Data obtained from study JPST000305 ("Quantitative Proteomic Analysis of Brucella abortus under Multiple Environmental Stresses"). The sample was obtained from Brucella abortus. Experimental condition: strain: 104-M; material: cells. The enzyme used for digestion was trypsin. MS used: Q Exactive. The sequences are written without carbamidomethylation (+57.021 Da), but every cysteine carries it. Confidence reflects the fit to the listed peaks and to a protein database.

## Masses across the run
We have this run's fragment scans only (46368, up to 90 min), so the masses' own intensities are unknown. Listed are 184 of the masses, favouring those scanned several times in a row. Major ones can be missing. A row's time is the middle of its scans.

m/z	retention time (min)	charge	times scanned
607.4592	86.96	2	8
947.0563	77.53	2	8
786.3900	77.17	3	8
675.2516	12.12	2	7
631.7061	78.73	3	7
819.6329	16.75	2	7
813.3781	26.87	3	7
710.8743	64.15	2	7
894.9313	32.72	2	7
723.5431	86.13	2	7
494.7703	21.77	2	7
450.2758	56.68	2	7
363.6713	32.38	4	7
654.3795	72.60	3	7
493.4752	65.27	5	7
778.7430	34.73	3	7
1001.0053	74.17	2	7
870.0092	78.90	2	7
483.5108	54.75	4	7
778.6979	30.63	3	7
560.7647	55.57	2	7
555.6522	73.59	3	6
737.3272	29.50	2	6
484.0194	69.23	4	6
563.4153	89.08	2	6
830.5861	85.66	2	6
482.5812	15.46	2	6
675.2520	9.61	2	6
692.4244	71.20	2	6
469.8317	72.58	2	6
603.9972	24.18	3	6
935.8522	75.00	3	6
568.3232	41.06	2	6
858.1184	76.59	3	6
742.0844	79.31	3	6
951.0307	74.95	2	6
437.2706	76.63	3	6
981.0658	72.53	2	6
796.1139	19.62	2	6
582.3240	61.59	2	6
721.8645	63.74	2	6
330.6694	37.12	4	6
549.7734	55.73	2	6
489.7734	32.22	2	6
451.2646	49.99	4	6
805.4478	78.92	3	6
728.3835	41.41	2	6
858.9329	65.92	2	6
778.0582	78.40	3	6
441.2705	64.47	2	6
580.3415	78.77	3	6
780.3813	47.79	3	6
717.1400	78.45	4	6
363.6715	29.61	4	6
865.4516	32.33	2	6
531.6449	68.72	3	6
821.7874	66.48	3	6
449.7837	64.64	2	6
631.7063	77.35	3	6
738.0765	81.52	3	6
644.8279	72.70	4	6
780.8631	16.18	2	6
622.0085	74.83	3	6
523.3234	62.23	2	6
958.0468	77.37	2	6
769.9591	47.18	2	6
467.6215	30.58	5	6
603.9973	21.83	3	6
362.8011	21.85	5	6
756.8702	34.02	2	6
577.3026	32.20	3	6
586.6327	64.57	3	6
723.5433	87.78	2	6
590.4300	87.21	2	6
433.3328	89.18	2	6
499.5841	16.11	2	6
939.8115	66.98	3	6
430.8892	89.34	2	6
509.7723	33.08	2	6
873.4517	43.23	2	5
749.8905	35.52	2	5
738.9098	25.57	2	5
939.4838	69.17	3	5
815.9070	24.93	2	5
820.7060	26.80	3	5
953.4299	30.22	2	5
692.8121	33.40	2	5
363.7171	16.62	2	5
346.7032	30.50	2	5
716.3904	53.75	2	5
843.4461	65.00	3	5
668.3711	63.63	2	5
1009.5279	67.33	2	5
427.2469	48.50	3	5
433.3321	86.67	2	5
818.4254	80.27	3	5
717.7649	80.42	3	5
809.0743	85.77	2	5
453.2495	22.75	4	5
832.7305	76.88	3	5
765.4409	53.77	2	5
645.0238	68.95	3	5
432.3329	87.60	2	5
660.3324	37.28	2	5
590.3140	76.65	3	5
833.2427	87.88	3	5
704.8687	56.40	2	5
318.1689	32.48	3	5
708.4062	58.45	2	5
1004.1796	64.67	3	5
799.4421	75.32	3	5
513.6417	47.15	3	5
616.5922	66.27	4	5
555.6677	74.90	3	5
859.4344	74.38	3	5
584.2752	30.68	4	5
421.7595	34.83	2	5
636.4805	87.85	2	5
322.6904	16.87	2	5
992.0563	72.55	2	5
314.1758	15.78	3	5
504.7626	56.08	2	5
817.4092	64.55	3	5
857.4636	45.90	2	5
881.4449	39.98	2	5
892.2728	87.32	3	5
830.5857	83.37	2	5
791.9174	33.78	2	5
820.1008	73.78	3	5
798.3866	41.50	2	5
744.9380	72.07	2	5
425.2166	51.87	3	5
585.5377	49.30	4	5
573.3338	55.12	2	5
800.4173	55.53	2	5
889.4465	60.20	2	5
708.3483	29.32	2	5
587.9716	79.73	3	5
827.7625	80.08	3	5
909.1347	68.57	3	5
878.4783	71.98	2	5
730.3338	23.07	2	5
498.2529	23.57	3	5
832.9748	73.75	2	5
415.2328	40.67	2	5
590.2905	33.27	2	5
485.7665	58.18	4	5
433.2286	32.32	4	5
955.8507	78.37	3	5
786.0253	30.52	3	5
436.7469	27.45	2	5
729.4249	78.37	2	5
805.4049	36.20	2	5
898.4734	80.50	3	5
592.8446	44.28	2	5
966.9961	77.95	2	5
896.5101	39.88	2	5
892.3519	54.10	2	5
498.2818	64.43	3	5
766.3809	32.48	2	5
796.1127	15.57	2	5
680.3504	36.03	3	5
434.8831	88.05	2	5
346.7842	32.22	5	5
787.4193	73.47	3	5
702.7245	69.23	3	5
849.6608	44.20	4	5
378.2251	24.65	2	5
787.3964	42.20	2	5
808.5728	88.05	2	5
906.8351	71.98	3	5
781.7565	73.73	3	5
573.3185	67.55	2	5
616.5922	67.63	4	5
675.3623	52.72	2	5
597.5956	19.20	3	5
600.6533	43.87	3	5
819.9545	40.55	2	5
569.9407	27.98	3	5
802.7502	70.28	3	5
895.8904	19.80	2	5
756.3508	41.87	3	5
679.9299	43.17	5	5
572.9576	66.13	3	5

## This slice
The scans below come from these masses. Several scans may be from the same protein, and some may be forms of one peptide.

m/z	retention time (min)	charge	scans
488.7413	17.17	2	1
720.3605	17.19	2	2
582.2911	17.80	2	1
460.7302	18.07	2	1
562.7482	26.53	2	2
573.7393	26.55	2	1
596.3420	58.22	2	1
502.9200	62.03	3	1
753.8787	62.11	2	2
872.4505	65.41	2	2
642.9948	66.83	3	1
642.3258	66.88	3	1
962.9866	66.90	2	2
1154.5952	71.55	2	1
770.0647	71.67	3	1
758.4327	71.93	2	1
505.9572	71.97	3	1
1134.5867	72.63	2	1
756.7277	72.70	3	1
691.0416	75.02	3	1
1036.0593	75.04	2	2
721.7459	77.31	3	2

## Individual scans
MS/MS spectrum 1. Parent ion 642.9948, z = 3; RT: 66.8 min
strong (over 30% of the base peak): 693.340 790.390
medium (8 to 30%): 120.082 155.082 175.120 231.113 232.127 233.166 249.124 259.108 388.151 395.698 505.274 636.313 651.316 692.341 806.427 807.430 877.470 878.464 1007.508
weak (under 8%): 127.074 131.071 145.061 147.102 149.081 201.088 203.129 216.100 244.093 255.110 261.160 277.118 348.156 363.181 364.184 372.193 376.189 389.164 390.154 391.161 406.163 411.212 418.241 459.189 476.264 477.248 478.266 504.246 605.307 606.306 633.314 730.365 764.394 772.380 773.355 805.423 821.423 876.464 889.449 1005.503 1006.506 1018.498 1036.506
Peaks accounted for:
- Imm-F, 120.082
- GS internal, 145.061
- PG internal, 155.082
- y1, 175.120
- SQ internal, 216.100
- a2, 233.166
- DQ internal, 244.093
- b2, 261.160
- b3, 376.189
- DQF internal, 391.161
- y8(2+), 395.698
- y4, 418.241
- b4, 504.246
- y5, 505.274
- b5-H2O, 633.314
- y6, 636.313
- b5, 651.316
- y7, 693.340
- b6, 764.394
- y8-H2O, 772.380
- y8-NH3, 773.355
- y8, 790.390
- b7, 821.423
- y9, 889.449
- b9-H2O, 1018.498
- b9, 1036.506
ID: FLDQFLGSQVPGMSGSVR as its M+2 isotope (99%)
Source protein: Tellurite resistance TerB family protein (BruAb1_0886, Q57DN3)

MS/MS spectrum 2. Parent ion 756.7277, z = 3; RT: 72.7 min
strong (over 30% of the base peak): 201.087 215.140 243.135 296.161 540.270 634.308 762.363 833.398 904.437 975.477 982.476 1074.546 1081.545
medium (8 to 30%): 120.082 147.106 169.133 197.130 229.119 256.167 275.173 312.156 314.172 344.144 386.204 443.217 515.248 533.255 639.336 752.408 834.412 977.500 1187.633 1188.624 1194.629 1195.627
Peaks accounted for:
- PV-CO internal, 169.133
- PV internal, 197.130
- AE internal, 201.087
- a2, 215.140
- DL internal, 229.119
- b2, 243.135
- y2, 275.173
- b3-H2O, 296.161
- PVD internal, 312.156
- b3, 314.172
- DLD internal, 344.144
- y3-H2O, 386.204
- b4, 443.217
- y4-H2O, 515.248
- y4, 533.255
- b5, 540.270
- y5, 634.308
- b6, 639.336
- y6, 762.363
- y7, 833.398
- y8, 904.437
- y9, 975.477
- b9, 982.476
- y10, 1074.546
- b10, 1081.545
- y11, 1187.633
- b11, 1194.629
- b11 M+1, 1195.627
ID: ELAEPVDLDVLVAAAQTEEQK (99%)
Source protein: Tellurite resistance TerB family protein (BruAb1_0886, Q57DN3)

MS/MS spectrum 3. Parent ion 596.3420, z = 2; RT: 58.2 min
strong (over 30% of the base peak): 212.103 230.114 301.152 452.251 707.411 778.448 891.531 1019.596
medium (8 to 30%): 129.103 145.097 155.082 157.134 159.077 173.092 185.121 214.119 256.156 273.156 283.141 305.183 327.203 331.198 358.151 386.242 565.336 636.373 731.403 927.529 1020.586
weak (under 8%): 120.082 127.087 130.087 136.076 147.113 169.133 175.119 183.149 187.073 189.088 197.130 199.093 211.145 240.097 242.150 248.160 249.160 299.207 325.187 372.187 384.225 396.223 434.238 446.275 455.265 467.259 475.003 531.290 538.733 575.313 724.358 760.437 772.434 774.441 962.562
Peaks accounted for:
- Imm-F, 120.082
- y1-H2O, 129.103
- y1-NH3, 130.087
- a2, 145.097
- y1, 147.113
- b2-H2O, 155.082
- TG internal, 159.077
- b2, 173.092
- b3-H2O, 212.103
- AAA internal, 214.119
- b3, 230.114
- GAI internal, 242.150
- y2, 248.160
- a4, 273.156
- b4-H2O, 283.141
- b4, 301.152
- y3, 305.183
- AIAA internal, 327.203
- b5-H2O, 396.223
- y4-H2O, 434.238
- y4, 452.251
- b6-H2O, 467.259
- y5, 565.336
- y6, 636.373
- y7, 707.411
- y8-H2O, 760.437
- y8, 778.448
- y9, 891.531
- y10, 962.562
- y11, 1019.596
ID: ATGAIAAAIFGTK (99%)
Source protein: Tellurite resistance TerB family protein (BruAb1_0886, Q57DN3)

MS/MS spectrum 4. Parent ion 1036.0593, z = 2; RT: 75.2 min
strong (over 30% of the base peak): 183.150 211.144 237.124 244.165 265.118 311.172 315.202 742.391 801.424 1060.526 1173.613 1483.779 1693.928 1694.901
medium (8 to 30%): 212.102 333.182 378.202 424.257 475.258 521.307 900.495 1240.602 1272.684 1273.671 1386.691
Peaks accounted for:
- LP-CO internal, 183.150
- LP internal, 211.144
- PN internal, 212.102
- a2, 237.124
- y2, 244.165
- b2, 265.118
- PNV internal, 311.172
- y3, 315.202
- b3, 378.202
- LPNV internal, 424.257
- b4, 475.258
- PLPNV internal, 521.307
- y14(2+), 742.391
- y8, 801.424
- y9, 900.495
- y10, 1060.526
- y11, 1173.613
- y12, 1272.684
- y14, 1483.779
- y16, 1693.928
ID: TYLPLPNVLCVGGSWVAPK (99%)
Source protein: 2-dehydro-3-deoxy-phosphogluconate aldolase (BruAb2_0084, Q579Z9)

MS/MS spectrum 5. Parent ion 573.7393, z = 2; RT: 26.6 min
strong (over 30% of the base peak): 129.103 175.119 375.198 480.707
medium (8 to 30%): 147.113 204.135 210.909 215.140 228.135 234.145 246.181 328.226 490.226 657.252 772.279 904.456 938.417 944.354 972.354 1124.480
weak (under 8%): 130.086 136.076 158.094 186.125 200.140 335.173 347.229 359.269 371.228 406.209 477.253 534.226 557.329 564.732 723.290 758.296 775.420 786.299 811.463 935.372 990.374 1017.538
Peaks accounted for:
- Imm-Y, 136.076
- y1-NH3, 158.094
- y1, 175.119
- y3, 375.198
- y4, 490.226
- parent-H2O(2+), 564.732
- b6, 657.252
- b7, 772.279
- y8, 938.417
- b9, 972.354
ID: ADGYIDDAER and a sodium ion in place of a proton (+21.982 Da), position not fixed by the fragments (40%)
Source protein: Tellurite resistance TerB family protein (BruAb1_0886, Q57DN3), if the peptide is right

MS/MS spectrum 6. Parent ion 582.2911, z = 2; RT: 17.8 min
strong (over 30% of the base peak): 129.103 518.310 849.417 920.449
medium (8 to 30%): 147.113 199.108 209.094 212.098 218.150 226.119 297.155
Peaks accounted for:
- y1-H2O, 129.103
- y1, 147.113
- y2, 218.150
- b2-H2O, 226.119
- b3-H2O, 297.155
- y8, 849.417
- y9, 920.449
ID: DKAGQVTDMAK (90%)
Source protein: Tellurite resistance TerB family protein (BruAb1_0886, Q57DN3)

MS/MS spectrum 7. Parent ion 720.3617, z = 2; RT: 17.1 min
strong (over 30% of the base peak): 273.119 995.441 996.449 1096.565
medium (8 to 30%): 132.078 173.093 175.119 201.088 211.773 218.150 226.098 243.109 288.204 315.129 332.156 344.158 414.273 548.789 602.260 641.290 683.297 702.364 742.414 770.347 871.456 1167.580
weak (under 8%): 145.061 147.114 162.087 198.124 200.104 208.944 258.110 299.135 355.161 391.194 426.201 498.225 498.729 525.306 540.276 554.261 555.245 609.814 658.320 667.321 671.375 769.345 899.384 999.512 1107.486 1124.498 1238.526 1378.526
Peaks accounted for:
- b2, 145.061
- y1, 147.114
- y2, 218.150
- b3, 273.119
- b4, 344.158
- PQE internal, 355.161
- y4, 414.273
- APQE internal, 426.201
- y5-NH3, 525.306
- y10-NH3(2+), 540.276
- y10(2+), 548.789
- PQEAE internal, 555.245
- y6, 671.375
- PQEAEQ internal, 683.297
- y7, 742.414
- b8, 769.345
- y8, 871.456
- y9, 999.512
- y10, 1096.565
ID: SGQAPQEAEQPVAK (99%)
Source protein: Tellurite resistance TerB family protein (BruAb1_0886, Q57DN3)
Probable co-eluting peptide: AENQPEQSYSER (2+), giving y1 175.119, b2 201.088, b3 315.129, y3 391.194, y4 554.261, y5 641.290, y8 995.441

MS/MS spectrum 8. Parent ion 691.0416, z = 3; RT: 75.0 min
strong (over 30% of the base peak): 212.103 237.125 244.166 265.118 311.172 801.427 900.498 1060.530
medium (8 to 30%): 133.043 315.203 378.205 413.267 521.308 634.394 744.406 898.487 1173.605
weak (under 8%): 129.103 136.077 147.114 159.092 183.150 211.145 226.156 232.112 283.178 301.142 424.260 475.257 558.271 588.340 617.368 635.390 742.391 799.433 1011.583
The same neutral mass as scan 4, in a different charge state and at about the same time. Shared peaks include scan 4's b4, y2, y3, y8, y9, y10, y11 and y14(2+).
Peaks accounted for:
- y1-H2O, 129.103
- Imm-C(cam), 133.043
- Imm-Y, 136.077
- y1, 147.114
- Imm-W, 159.092
- LP-CO internal, 183.150
- LP internal, 211.145
- PN internal, 212.103
- y2-H2O, 226.156
- a2, 237.125
- y2, 244.166
- b2, 265.118
- PNV internal, 311.172
- y3, 315.203
- b3, 378.205
- LPNV internal, 424.260
- b4, 475.257
- PLPNV internal, 521.308
- b5, 588.340
- PLPNVL internal, 634.394
- y14(2+), 742.391
- y7, 744.406
- b7, 799.433
- y8, 801.427
- y9, 900.498
- b9, 1011.583
- y10, 1060.530
- y11, 1173.605
ID: TYLPLPNVLCVGGSWVAPK (99%)
Source protein: 2-dehydro-3-deoxy-phosphogluconate aldolase (BruAb2_0084, Q579Z9)

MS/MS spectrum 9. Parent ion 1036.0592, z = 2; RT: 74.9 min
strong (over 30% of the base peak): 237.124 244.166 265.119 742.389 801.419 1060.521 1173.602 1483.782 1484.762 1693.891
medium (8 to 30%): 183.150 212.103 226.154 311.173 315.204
Same precursor as scan 4 and at about the same time. Recurring here: that scan's b2, y2, y3, y8, y10, y11, y14 and y14(2+).
Peaks accounted for:
- PN internal, 212.103
- y2-H2O, 226.154
- a2, 237.124
- y2, 244.166
- b2, 265.119
- PNV internal, 311.173
- y3, 315.204
- y14(2+), 742.389
- y8, 801.419
- y10, 1060.521
- y11, 1173.602
- y14, 1483.782
- y16, 1693.891
ID: TYLPLPNVLCVGGSWVAPK (90%)
Source protein: 2-dehydro-3-deoxy-phosphogluconate aldolase (BruAb2_0084, Q579Z9)

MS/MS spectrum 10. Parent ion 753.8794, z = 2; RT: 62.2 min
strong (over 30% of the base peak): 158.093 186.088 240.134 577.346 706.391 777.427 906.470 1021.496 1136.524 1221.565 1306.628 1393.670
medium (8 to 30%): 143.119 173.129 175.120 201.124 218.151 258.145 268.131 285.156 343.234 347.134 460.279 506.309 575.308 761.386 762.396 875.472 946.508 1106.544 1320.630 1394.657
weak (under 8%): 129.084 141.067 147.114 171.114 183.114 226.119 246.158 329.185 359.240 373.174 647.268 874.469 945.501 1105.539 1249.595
Peaks accounted for:
- GL-CO internal, 143.119
- y1-NH3, 158.093
- GL internal, 171.114
- a2, 173.129
- y1, 175.120
- b2-H2O, 183.114
- b2, 201.124
- b3-H2O, 240.134
- y2, 246.158
- b3, 258.145
- y3, 359.240
- SGLD internal, 373.174
- y4, 506.309
- y5, 577.346
- y6, 706.391
- y7, 777.427
- y8, 906.470
- y9, 1021.496
- y10, 1136.524
- y11, 1249.595
- y12, 1306.628
- y13, 1393.670
ID: ISGLDDEAEAFLAR (99%)
Source protein: Tellurite resistance TerB family protein (BruAb1_0886, Q57DN3)
Probable co-eluting peptide: NAVDCALWDLEAK (2+), giving y1 147.114, b2 186.088, y2 218.151, b3 285.156, y4 460.279, y5 575.308, y6 761.386, y7 874.469, y8 945.501, y9 1105.539

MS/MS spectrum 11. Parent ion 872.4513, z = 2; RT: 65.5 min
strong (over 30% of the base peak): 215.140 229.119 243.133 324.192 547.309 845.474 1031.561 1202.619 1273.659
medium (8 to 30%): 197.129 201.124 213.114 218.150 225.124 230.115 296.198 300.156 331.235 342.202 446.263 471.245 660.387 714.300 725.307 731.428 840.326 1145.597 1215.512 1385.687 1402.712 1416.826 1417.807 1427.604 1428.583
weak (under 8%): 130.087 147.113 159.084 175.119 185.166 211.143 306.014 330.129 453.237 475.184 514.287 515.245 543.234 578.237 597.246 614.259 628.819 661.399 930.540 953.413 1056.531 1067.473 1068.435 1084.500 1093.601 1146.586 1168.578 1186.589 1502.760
Peaks accounted for:
- y1-NH3, 130.087
- y1, 147.113
- y2-NH3, 201.124
- a2, 215.140
- y2, 218.150
- b2-H2O, 225.124
- VE internal, 229.119
- b2, 243.133
- VEA internal, 300.156
- b3-H2O, 324.192
- y3, 331.235
- b3, 342.202
- y4, 446.263
- b4-H2O, 453.237
- b4, 471.245
- y5, 547.309
- y12-NH3(2+), 628.819
- y6, 660.387
- y7, 731.428
- y8, 845.474
- y9, 1031.561
- b10-NH3, 1067.473
- b10, 1084.500
- y10, 1145.597
- y11, 1202.619
- y12, 1273.659
ID: ELVEAGNWNAITDLAK (99%)
Source protein: 2-dehydro-3-deoxy-phosphogluconate aldolase (BruAb2_0084, Q579Z9)

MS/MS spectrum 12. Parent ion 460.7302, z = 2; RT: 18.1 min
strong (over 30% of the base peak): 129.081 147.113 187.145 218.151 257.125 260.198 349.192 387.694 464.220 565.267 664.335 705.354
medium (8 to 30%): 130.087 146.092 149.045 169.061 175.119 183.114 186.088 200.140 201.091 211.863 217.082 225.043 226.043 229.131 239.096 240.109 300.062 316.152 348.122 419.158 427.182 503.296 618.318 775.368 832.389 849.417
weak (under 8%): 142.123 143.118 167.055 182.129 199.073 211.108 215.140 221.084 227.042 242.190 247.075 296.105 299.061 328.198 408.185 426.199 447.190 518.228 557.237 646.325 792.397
Compared with scan 6, the neutral mass is about 243.12 Da lighter. Shared peaks include scan 6's y1, y2 and y8.
Peaks accounted for:
- y1-NH3, 130.087
- y1, 147.113
- GQ internal, 186.088
- TD-H2O internal, 199.073
- y2-H2O, 200.140
- TD internal, 217.082
- y2, 218.151
- a3, 229.131
- DM internal, 247.075
- b3, 257.125
- VTD internal, 316.152
- TDM internal, 348.122
- y3, 349.192
- y7-H2O(2+), 387.694
- TDMA internal, 419.158
- y4-NH3, 447.190
- y4, 464.220
- y5, 565.267
- y6-H2O, 646.325
- y6, 664.335
- y7-NH3, 775.368
- y7, 792.397
- y8-NH3, 832.389
- y8, 849.417
ID: AGQVTDMAK (99%)
Source protein: Tellurite resistance TerB family protein (BruAb1_0886, Q57DN3)

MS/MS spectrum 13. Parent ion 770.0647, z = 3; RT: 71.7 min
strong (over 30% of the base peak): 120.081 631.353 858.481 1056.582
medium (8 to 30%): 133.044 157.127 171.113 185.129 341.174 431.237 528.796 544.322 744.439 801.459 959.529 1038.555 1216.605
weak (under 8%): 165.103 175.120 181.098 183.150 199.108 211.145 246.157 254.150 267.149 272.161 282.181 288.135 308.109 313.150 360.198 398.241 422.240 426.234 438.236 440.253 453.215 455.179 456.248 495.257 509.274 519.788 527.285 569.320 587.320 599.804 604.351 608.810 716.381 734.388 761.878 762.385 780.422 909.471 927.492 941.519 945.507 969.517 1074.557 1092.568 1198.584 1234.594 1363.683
Peaks accounted for:
- Imm-F, 120.081
- Imm-C(cam), 133.044
- GI internal, 171.113
- y1, 175.120
- PT-H2O internal, 181.098
- PL-CO internal, 183.150
- b2, 185.129
- PT internal, 199.108
- PL internal, 211.145
- y2, 246.157
- b3-H2O, 254.150
- b3, 272.161
- PLA internal, 282.181
- FC internal, 308.109
- PTGG internal, 313.150
- y3, 360.198
- PTGGI internal, 426.234
- y4, 431.237
- b5-H2O, 438.236
- PLAGT internal, 440.253
- GTFF internal, 453.215
- FFC internal, 455.179
- b5, 456.248
- y11-H2O(2+), 519.788
- y11(2+), 528.796
- y5, 544.322
- PLAGTF internal, 587.320
- y12-H2O(2+), 599.804
- y12(2+), 608.810
- y6, 631.353
- y7, 744.439
- b9-H2O, 780.422
- y8, 801.459
- y9, 858.481
- b10-H2O, 927.492
- y10-H2O, 941.519
- b10, 945.507
- y10, 959.529
- y11, 1056.582
- b11-H2O, 1074.557
- b11, 1092.568
- y12, 1216.605
- b12-H2O, 1234.594
- y13, 1363.683
ID: ALSSPLAGTFFCPTGGISLANAR (99%)
Source protein: 2-dehydro-3-deoxy-phosphogluconate aldolase (BruAb2_0084, Q579Z9)

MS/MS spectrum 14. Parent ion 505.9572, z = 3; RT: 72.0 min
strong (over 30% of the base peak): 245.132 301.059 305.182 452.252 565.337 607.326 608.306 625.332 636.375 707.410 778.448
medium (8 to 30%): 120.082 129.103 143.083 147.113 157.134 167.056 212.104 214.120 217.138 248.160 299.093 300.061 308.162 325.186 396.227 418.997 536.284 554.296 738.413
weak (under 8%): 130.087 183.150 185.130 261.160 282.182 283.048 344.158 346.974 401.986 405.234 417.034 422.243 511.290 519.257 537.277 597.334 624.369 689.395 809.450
Relative to scan 3, this peptide measures about 324.18 Da heavier. Shared peaks include scan 3's y1, y2, y3, y4, y5, y6, y7 and y8. Shifted by that mass: scan 3's b3 to 554.296 (b6 here), b4 to 625.332 (b7 here).
Peaks accounted for:
- Imm-F, 120.082
- y1-H2O, 129.103
- y1-NH3, 130.087
- AA internal, 143.083
- y1, 147.113
- LA-CO internal, 157.134
- LA internal, 185.130
- b2, 212.104
- AAA internal, 214.120
- y2, 248.160
- IF internal, 261.160
- PLA internal, 282.182
- y3, 305.182
- b3-NH3, 308.162
- b3, 325.186
- b4, 396.227
- y4, 452.252
- PLATGA internal, 511.290
- b6-H2O, 536.284
- b6, 554.296
- y5, 565.337
- a7, 597.334
- b7-H2O, 607.326
- b7-NH3, 608.306
- b7, 625.332
- y6, 636.375
- y7-H2O, 689.395
- y7, 707.410
- b8, 738.413
- y8, 778.448
- b9, 809.450
ID: NPLATGAIAAAIFGTK (98%)
Source protein: Tellurite resistance TerB family protein (BruAb1_0886, Q57DN3)

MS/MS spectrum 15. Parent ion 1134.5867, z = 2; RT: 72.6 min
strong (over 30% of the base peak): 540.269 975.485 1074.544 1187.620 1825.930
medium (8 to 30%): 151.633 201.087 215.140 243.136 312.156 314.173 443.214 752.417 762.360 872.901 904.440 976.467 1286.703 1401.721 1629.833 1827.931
Same neutral mass as scan 2, in a different charge state and at about the same time. Recurring here: scan 2's b3, b4, b5, y6, y8, y9, y10 and y11.
Peaks accounted for:
- AE internal, 201.087
- a2, 215.140
- b2, 243.136
- PVD internal, 312.156
- b3, 314.173
- b4, 443.214
- b5, 540.269
- y6, 762.360
- y8, 904.440
- y9, 975.485
- y10, 1074.544
- y11, 1187.620
- y12, 1286.703
- y13, 1401.721
- y15, 1629.833
- y17, 1825.930
ID: ELAEPVDLDVLVAAAQTEEQK (99%)
Source protein: Tellurite resistance TerB family protein (BruAb1_0886, Q57DN3)

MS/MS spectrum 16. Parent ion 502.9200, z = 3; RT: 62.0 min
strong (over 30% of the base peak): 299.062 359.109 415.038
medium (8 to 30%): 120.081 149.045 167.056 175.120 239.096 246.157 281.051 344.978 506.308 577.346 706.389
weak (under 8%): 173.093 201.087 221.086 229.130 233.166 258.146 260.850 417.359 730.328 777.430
Same neutral mass as scan 10, at another charge and at about the same time. Shared peaks include that scan's b3, y1, y2, y4, y5, y6 and y7.
Peaks accounted for:
- Imm-F, 120.081
- y1, 175.120
- y2-NH3, 229.130
- y2, 246.157
- b3, 258.146
- y4, 506.308
- y5, 577.346
- y6, 706.389
- b7, 730.328
- y7, 777.430
ID: ISGLDDEAEAFLAR (99%)
Source protein: Tellurite resistance TerB family protein (BruAb1_0886, Q57DN3)

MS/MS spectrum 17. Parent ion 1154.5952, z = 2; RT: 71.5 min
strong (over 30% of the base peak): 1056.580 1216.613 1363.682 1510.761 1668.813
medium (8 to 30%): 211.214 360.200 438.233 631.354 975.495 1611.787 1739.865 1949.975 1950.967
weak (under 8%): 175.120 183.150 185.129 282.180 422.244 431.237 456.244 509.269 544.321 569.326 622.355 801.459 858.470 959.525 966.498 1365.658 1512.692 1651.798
The same neutral mass as scan 13, in a different charge state and at about the same time. Shared peaks include that scan's y5, y6, y8, y9, y10, y11, y12 and y13.
Peaks accounted for:
- y1, 175.120
- b2, 185.129
- PLA internal, 282.180
- y3, 360.200
- y4, 431.237
- b5-H2O, 438.233
- b5, 456.244
- y5, 544.321
- b6, 569.326
- b7-H2O, 622.355
- y6, 631.354
- y8, 801.459
- y9, 858.470
- y10, 959.525
- y19-H2O(2+), 966.498
- y19(2+), 975.495
- y11, 1056.580
- y12, 1216.613
- y13, 1363.682
- y14, 1510.761
- y15, 1611.787
- y16-NH3, 1651.798
- y16, 1668.813
- y17, 1739.865
- y19, 1949.975
- y19 M+1, 1950.967
ID: ALSSPLAGTFFCPTGGISLANAR (99%)
Source protein: 2-dehydro-3-deoxy-phosphogluconate aldolase (BruAb2_0084, Q579Z9)

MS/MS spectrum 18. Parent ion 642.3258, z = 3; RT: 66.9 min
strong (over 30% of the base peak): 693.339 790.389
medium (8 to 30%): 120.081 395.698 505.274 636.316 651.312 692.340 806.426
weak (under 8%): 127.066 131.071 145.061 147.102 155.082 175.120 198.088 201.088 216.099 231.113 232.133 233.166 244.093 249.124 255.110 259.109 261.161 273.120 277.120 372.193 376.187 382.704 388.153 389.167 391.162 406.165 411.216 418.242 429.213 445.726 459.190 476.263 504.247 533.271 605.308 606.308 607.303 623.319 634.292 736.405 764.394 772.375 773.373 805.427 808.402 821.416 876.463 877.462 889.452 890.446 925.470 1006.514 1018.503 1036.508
Peaks accounted for:
- Imm-F, 120.081
- GS internal, 145.061
- PG internal, 155.082
- y1, 175.120
- SQ-H2O internal, 198.088
- SQ internal, 216.099
- a2, 233.166
- DQ internal, 244.093
- GSQ-H2O internal, 255.110
- b2, 261.161
- GSQ internal, 273.120
- b3, 376.187
- DQF internal, 391.162
- y8(2+), 395.698
- y4, 418.242
- b4, 504.247
- y5, 505.274
- a5, 623.319
- b5-NH3, 634.292
- y6, 636.316
- b5, 651.312
- y7, 693.339
- a6, 736.405
- b6, 764.394
- y8-H2O, 772.375
- y8, 790.389
- b7, 821.416
- y9, 889.452
- b8-H2O, 890.446
- b9-H2O, 1018.503
- b9, 1036.508
ID: FLDQFLGSQVPGMSGSVR (99%)
Source protein: Tellurite resistance TerB family protein (BruAb1_0886, Q57DN3)
Probable co-eluting peptide: EFEALSELMGR (2+), giving b2 277.120, y4 476.263, y5 605.308, y6 692.340, y7 805.427, y8 876.463

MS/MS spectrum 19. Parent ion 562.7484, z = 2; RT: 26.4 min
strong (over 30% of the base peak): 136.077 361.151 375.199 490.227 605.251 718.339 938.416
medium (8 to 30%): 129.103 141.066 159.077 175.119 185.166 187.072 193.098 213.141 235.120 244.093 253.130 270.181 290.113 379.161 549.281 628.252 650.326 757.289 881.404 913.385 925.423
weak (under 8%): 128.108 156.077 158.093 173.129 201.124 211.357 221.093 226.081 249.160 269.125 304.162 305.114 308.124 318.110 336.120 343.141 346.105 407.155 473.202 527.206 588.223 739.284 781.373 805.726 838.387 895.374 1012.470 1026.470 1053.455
Peaks accounted for:
- Imm-Y, 136.077
- y1-NH3, 158.093
- a2, 159.077
- y1, 175.119
- b2, 187.072
- GY-CO internal, 193.098
- GY internal, 221.093
- b3-H2O, 226.081
- b3, 244.093
- y2, 304.162
- DGY internal, 336.120
- y3, 375.199
- a4, 379.161
- b4, 407.155
- y4-NH3, 473.202
- y4, 490.227
- y5-NH3, 588.223
- y5, 605.251
- y6, 718.339
- y7, 881.404
- y8, 938.416
- y9, 1053.455
ID: ADGYIDDAER (99%)
Source protein: Tellurite resistance TerB family protein (BruAb1_0886, Q57DN3)

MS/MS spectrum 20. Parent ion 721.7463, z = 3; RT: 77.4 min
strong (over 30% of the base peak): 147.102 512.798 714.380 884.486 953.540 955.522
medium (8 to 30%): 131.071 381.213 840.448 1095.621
Peaks accounted for:
- y3, 381.213
- y6, 714.380
- b10, 840.448
- y8, 884.486
- b11, 953.540
- y9, 955.522
- b13, 1095.621
ID: LAGNVATVGGIAAIAGLGYLAYK (90%)
Source protein: Tellurite resistance TerB family protein (BruAb1_0886, Q57DN3)

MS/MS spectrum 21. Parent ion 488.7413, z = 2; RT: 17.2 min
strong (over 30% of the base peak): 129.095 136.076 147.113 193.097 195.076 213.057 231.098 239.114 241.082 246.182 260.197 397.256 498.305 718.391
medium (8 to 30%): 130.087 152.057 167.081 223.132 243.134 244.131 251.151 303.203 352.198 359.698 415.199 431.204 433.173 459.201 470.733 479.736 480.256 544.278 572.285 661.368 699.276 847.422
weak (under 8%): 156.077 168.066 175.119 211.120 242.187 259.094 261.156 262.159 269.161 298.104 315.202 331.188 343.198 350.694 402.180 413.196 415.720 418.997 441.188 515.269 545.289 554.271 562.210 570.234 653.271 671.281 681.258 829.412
Peaks accounted for:
- y1-NH3, 130.087
- Imm-Y, 136.076
- y1, 147.113
- TH-CO internal, 211.120
- a2, 231.098
- TH internal, 239.114
- b2-H2O, 241.082
- y2-H2O, 242.187
- HL internal, 251.151
- b2, 259.094
- y2, 260.197
- b3-H2O, 298.104
- y5(2+), 331.188
- y6-H2O(2+), 350.694
- THL internal, 352.198
- y6(2+), 359.698
- y3, 397.256
- YTH internal, 402.180
- GYTH internal, 459.201
- parent-H2O(2+), 479.736
- y4, 498.305
- b5-H2O, 562.210
- y5, 661.368
- b6-H2O, 699.276
- y6, 718.391
ID: EEGYTHLK (99%)
Source protein: 2-dehydro-3-deoxy-phosphogluconate aldolase (BruAb2_0084, Q579Z9)

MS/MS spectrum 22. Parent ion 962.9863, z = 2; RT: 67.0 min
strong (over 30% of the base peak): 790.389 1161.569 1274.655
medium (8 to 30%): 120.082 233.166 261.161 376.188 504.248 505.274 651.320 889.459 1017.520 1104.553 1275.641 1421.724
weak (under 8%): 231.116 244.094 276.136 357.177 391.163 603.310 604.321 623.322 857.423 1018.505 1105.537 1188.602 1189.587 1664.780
The same neutral mass as scan 18, at another charge and at about the same time. Shared peaks include that scan's b2, b3, b4, b5, y5, y8 and y9.
Peaks accounted for:
- Imm-F, 120.082
- a2, 233.166
- DQ internal, 244.094
- b2, 261.161
- QF internal, 276.136
- LDQ internal, 357.177
- b3, 376.188
- DQF internal, 391.163
- b4, 504.248
- y5, 505.274
- a5, 623.322
- b5, 651.320
- y8, 790.389
- y9, 889.459
- y10, 1017.520
- b9-H2O, 1018.505
- y11, 1104.553
- y12, 1161.569
- y13, 1274.655
- y14, 1421.724
ID: FLDQFLGSQVPGMSGSVR (99%)
Source protein: Tellurite resistance TerB family protein (BruAb1_0886, Q57DN3)

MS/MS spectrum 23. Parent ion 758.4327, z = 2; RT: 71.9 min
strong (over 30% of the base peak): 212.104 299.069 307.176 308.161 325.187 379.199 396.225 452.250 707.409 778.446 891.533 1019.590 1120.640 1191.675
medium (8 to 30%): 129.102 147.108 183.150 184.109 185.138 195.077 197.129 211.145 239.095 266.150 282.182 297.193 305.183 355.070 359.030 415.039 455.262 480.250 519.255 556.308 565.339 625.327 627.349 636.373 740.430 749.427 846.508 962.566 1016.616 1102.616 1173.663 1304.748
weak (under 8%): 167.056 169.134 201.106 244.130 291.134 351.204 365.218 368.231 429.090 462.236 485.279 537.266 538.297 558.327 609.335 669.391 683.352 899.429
Same neutral mass as scan 14, at another charge and at about the same time. The peaks in common include scan 14's b4, b7, y3, y4, y5, y6, y7 and y8.
Peaks accounted for:
- y1-H2O, 129.102
- PL-CO internal, 183.150
- a2, 184.109
- b2-NH3, 195.077
- PL internal, 211.145
- b2, 212.104
- PLA internal, 282.182
- a3, 297.193
- y3, 305.183
- b3-H2O, 307.176
- b3-NH3, 308.161
- b3, 325.187
- a4, 368.231
- b4-NH3, 379.199
- b4, 396.225
- y4, 452.250
- b5-NH3, 480.250
- b6-NH3, 537.266
- y5, 565.339
- b7, 625.327
- y6, 636.373
- y7, 707.409
- parent-H2O(2+), 749.427
- y8, 778.446
- y9, 891.533
- y10, 962.566
- y11, 1019.590
- y12, 1120.640
- y13-H2O, 1173.663
- y13, 1191.675
- y14, 1304.748
ID: NPLATGAIAAAIFGTK (99%)
Source protein: Tellurite resistance TerB family protein (BruAb1_0886, Q57DN3)
Probable co-eluting peptide: HDGIFLSEAEGVGLPVVYLGAK (3+), giving b6 683.352, y8 846.508, b8 899.429, y10 1016.616

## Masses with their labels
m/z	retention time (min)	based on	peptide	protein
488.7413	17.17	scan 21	EEGYTHLK	2-dehydro-3-deoxy-phosphogluconate aldolase (Q579Z9)
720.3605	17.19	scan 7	SGQAPQEAEQPVAK	Tellurite resistance TerB family protein (Q57DN3)
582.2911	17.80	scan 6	DKAGQVTDMAK	Tellurite resistance TerB family protein (Q57DN3)
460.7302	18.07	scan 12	AGQVTDMAK	Tellurite resistance TerB family protein (Q57DN3)
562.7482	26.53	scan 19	ADGYIDDAER	Tellurite resistance TerB family protein (Q57DN3)
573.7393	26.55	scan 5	ADGYIDDAER with a sodium ion in place of a proton (+21.982 Da); the site is not settled (only a guess)	Tellurite resistance TerB family protein (Q57DN3), if the peptide is right
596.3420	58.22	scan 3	ATGAIAAAIFGTK	Tellurite resistance TerB family protein (Q57DN3)
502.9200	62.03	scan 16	ISGLDDEAEAFLAR	Tellurite resistance TerB family protein (Q57DN3)
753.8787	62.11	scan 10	ISGLDDEAEAFLAR	Tellurite resistance TerB family protein (Q57DN3)
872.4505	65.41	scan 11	ELVEAGNWNAITDLAK	2-dehydro-3-deoxy-phosphogluconate aldolase (Q579Z9)
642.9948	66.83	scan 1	FLDQFLGSQVPGMSGSVR as its M+2 isotope	Tellurite resistance TerB family protein (Q57DN3)
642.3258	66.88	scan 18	FLDQFLGSQVPGMSGSVR	Tellurite resistance TerB family protein (Q57DN3)
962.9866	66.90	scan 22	FLDQFLGSQVPGMSGSVR	Tellurite resistance TerB family protein (Q57DN3)
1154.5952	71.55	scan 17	ALSSPLAGTFFCPTGGISLANAR	2-dehydro-3-deoxy-phosphogluconate aldolase (Q579Z9)
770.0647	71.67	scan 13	ALSSPLAGTFFCPTGGISLANAR	2-dehydro-3-deoxy-phosphogluconate aldolase (Q579Z9)
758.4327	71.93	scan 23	NPLATGAIAAAIFGTK	Tellurite resistance TerB family protein (Q57DN3)
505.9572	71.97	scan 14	NPLATGAIAAAIFGTK	Tellurite resistance TerB family protein (Q57DN3)
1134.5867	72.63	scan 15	ELAEPVDLDVLVAAAQTEEQK	Tellurite resistance TerB family protein (Q57DN3)
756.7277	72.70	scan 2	ELAEPVDLDVLVAAAQTEEQK	Tellurite resistance TerB family protein (Q57DN3)
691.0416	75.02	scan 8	TYLPLPNVLCVGGSWVAPK	2-dehydro-3-deoxy-phosphogluconate aldolase (Q579Z9)
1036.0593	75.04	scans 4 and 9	TYLPLPNVLCVGGSWVAPK	2-dehydro-3-deoxy-phosphogluconate aldolase (Q579Z9)
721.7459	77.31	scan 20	LAGNVATVGGIAAIAGLGYLAYK	Tellurite resistance TerB family protein (Q57DN3)

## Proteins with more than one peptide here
- Scans 1, 2, 3, 6, 7, 10, 12, 14, 15, 16, 18, 19, 20, 22 and 23: 10 peptides of Tellurite resistance TerB family protein (BruAb1_0886, Q57DN3). These scans cover residues 7-35, 37-52, 57-79, 83-96, 135-144 and 153-187 of its 235 residues. Scan 5 may belong here too.
- Scans 4, 8, 9, 11, 13, 17 and 21: 4 peptides of 2-dehydro-3-deoxy-phosphogluconate aldolase (BruAb2_0084, Q579Z9). These scans cover residues 126-133 and 148-205 of its 212 residues.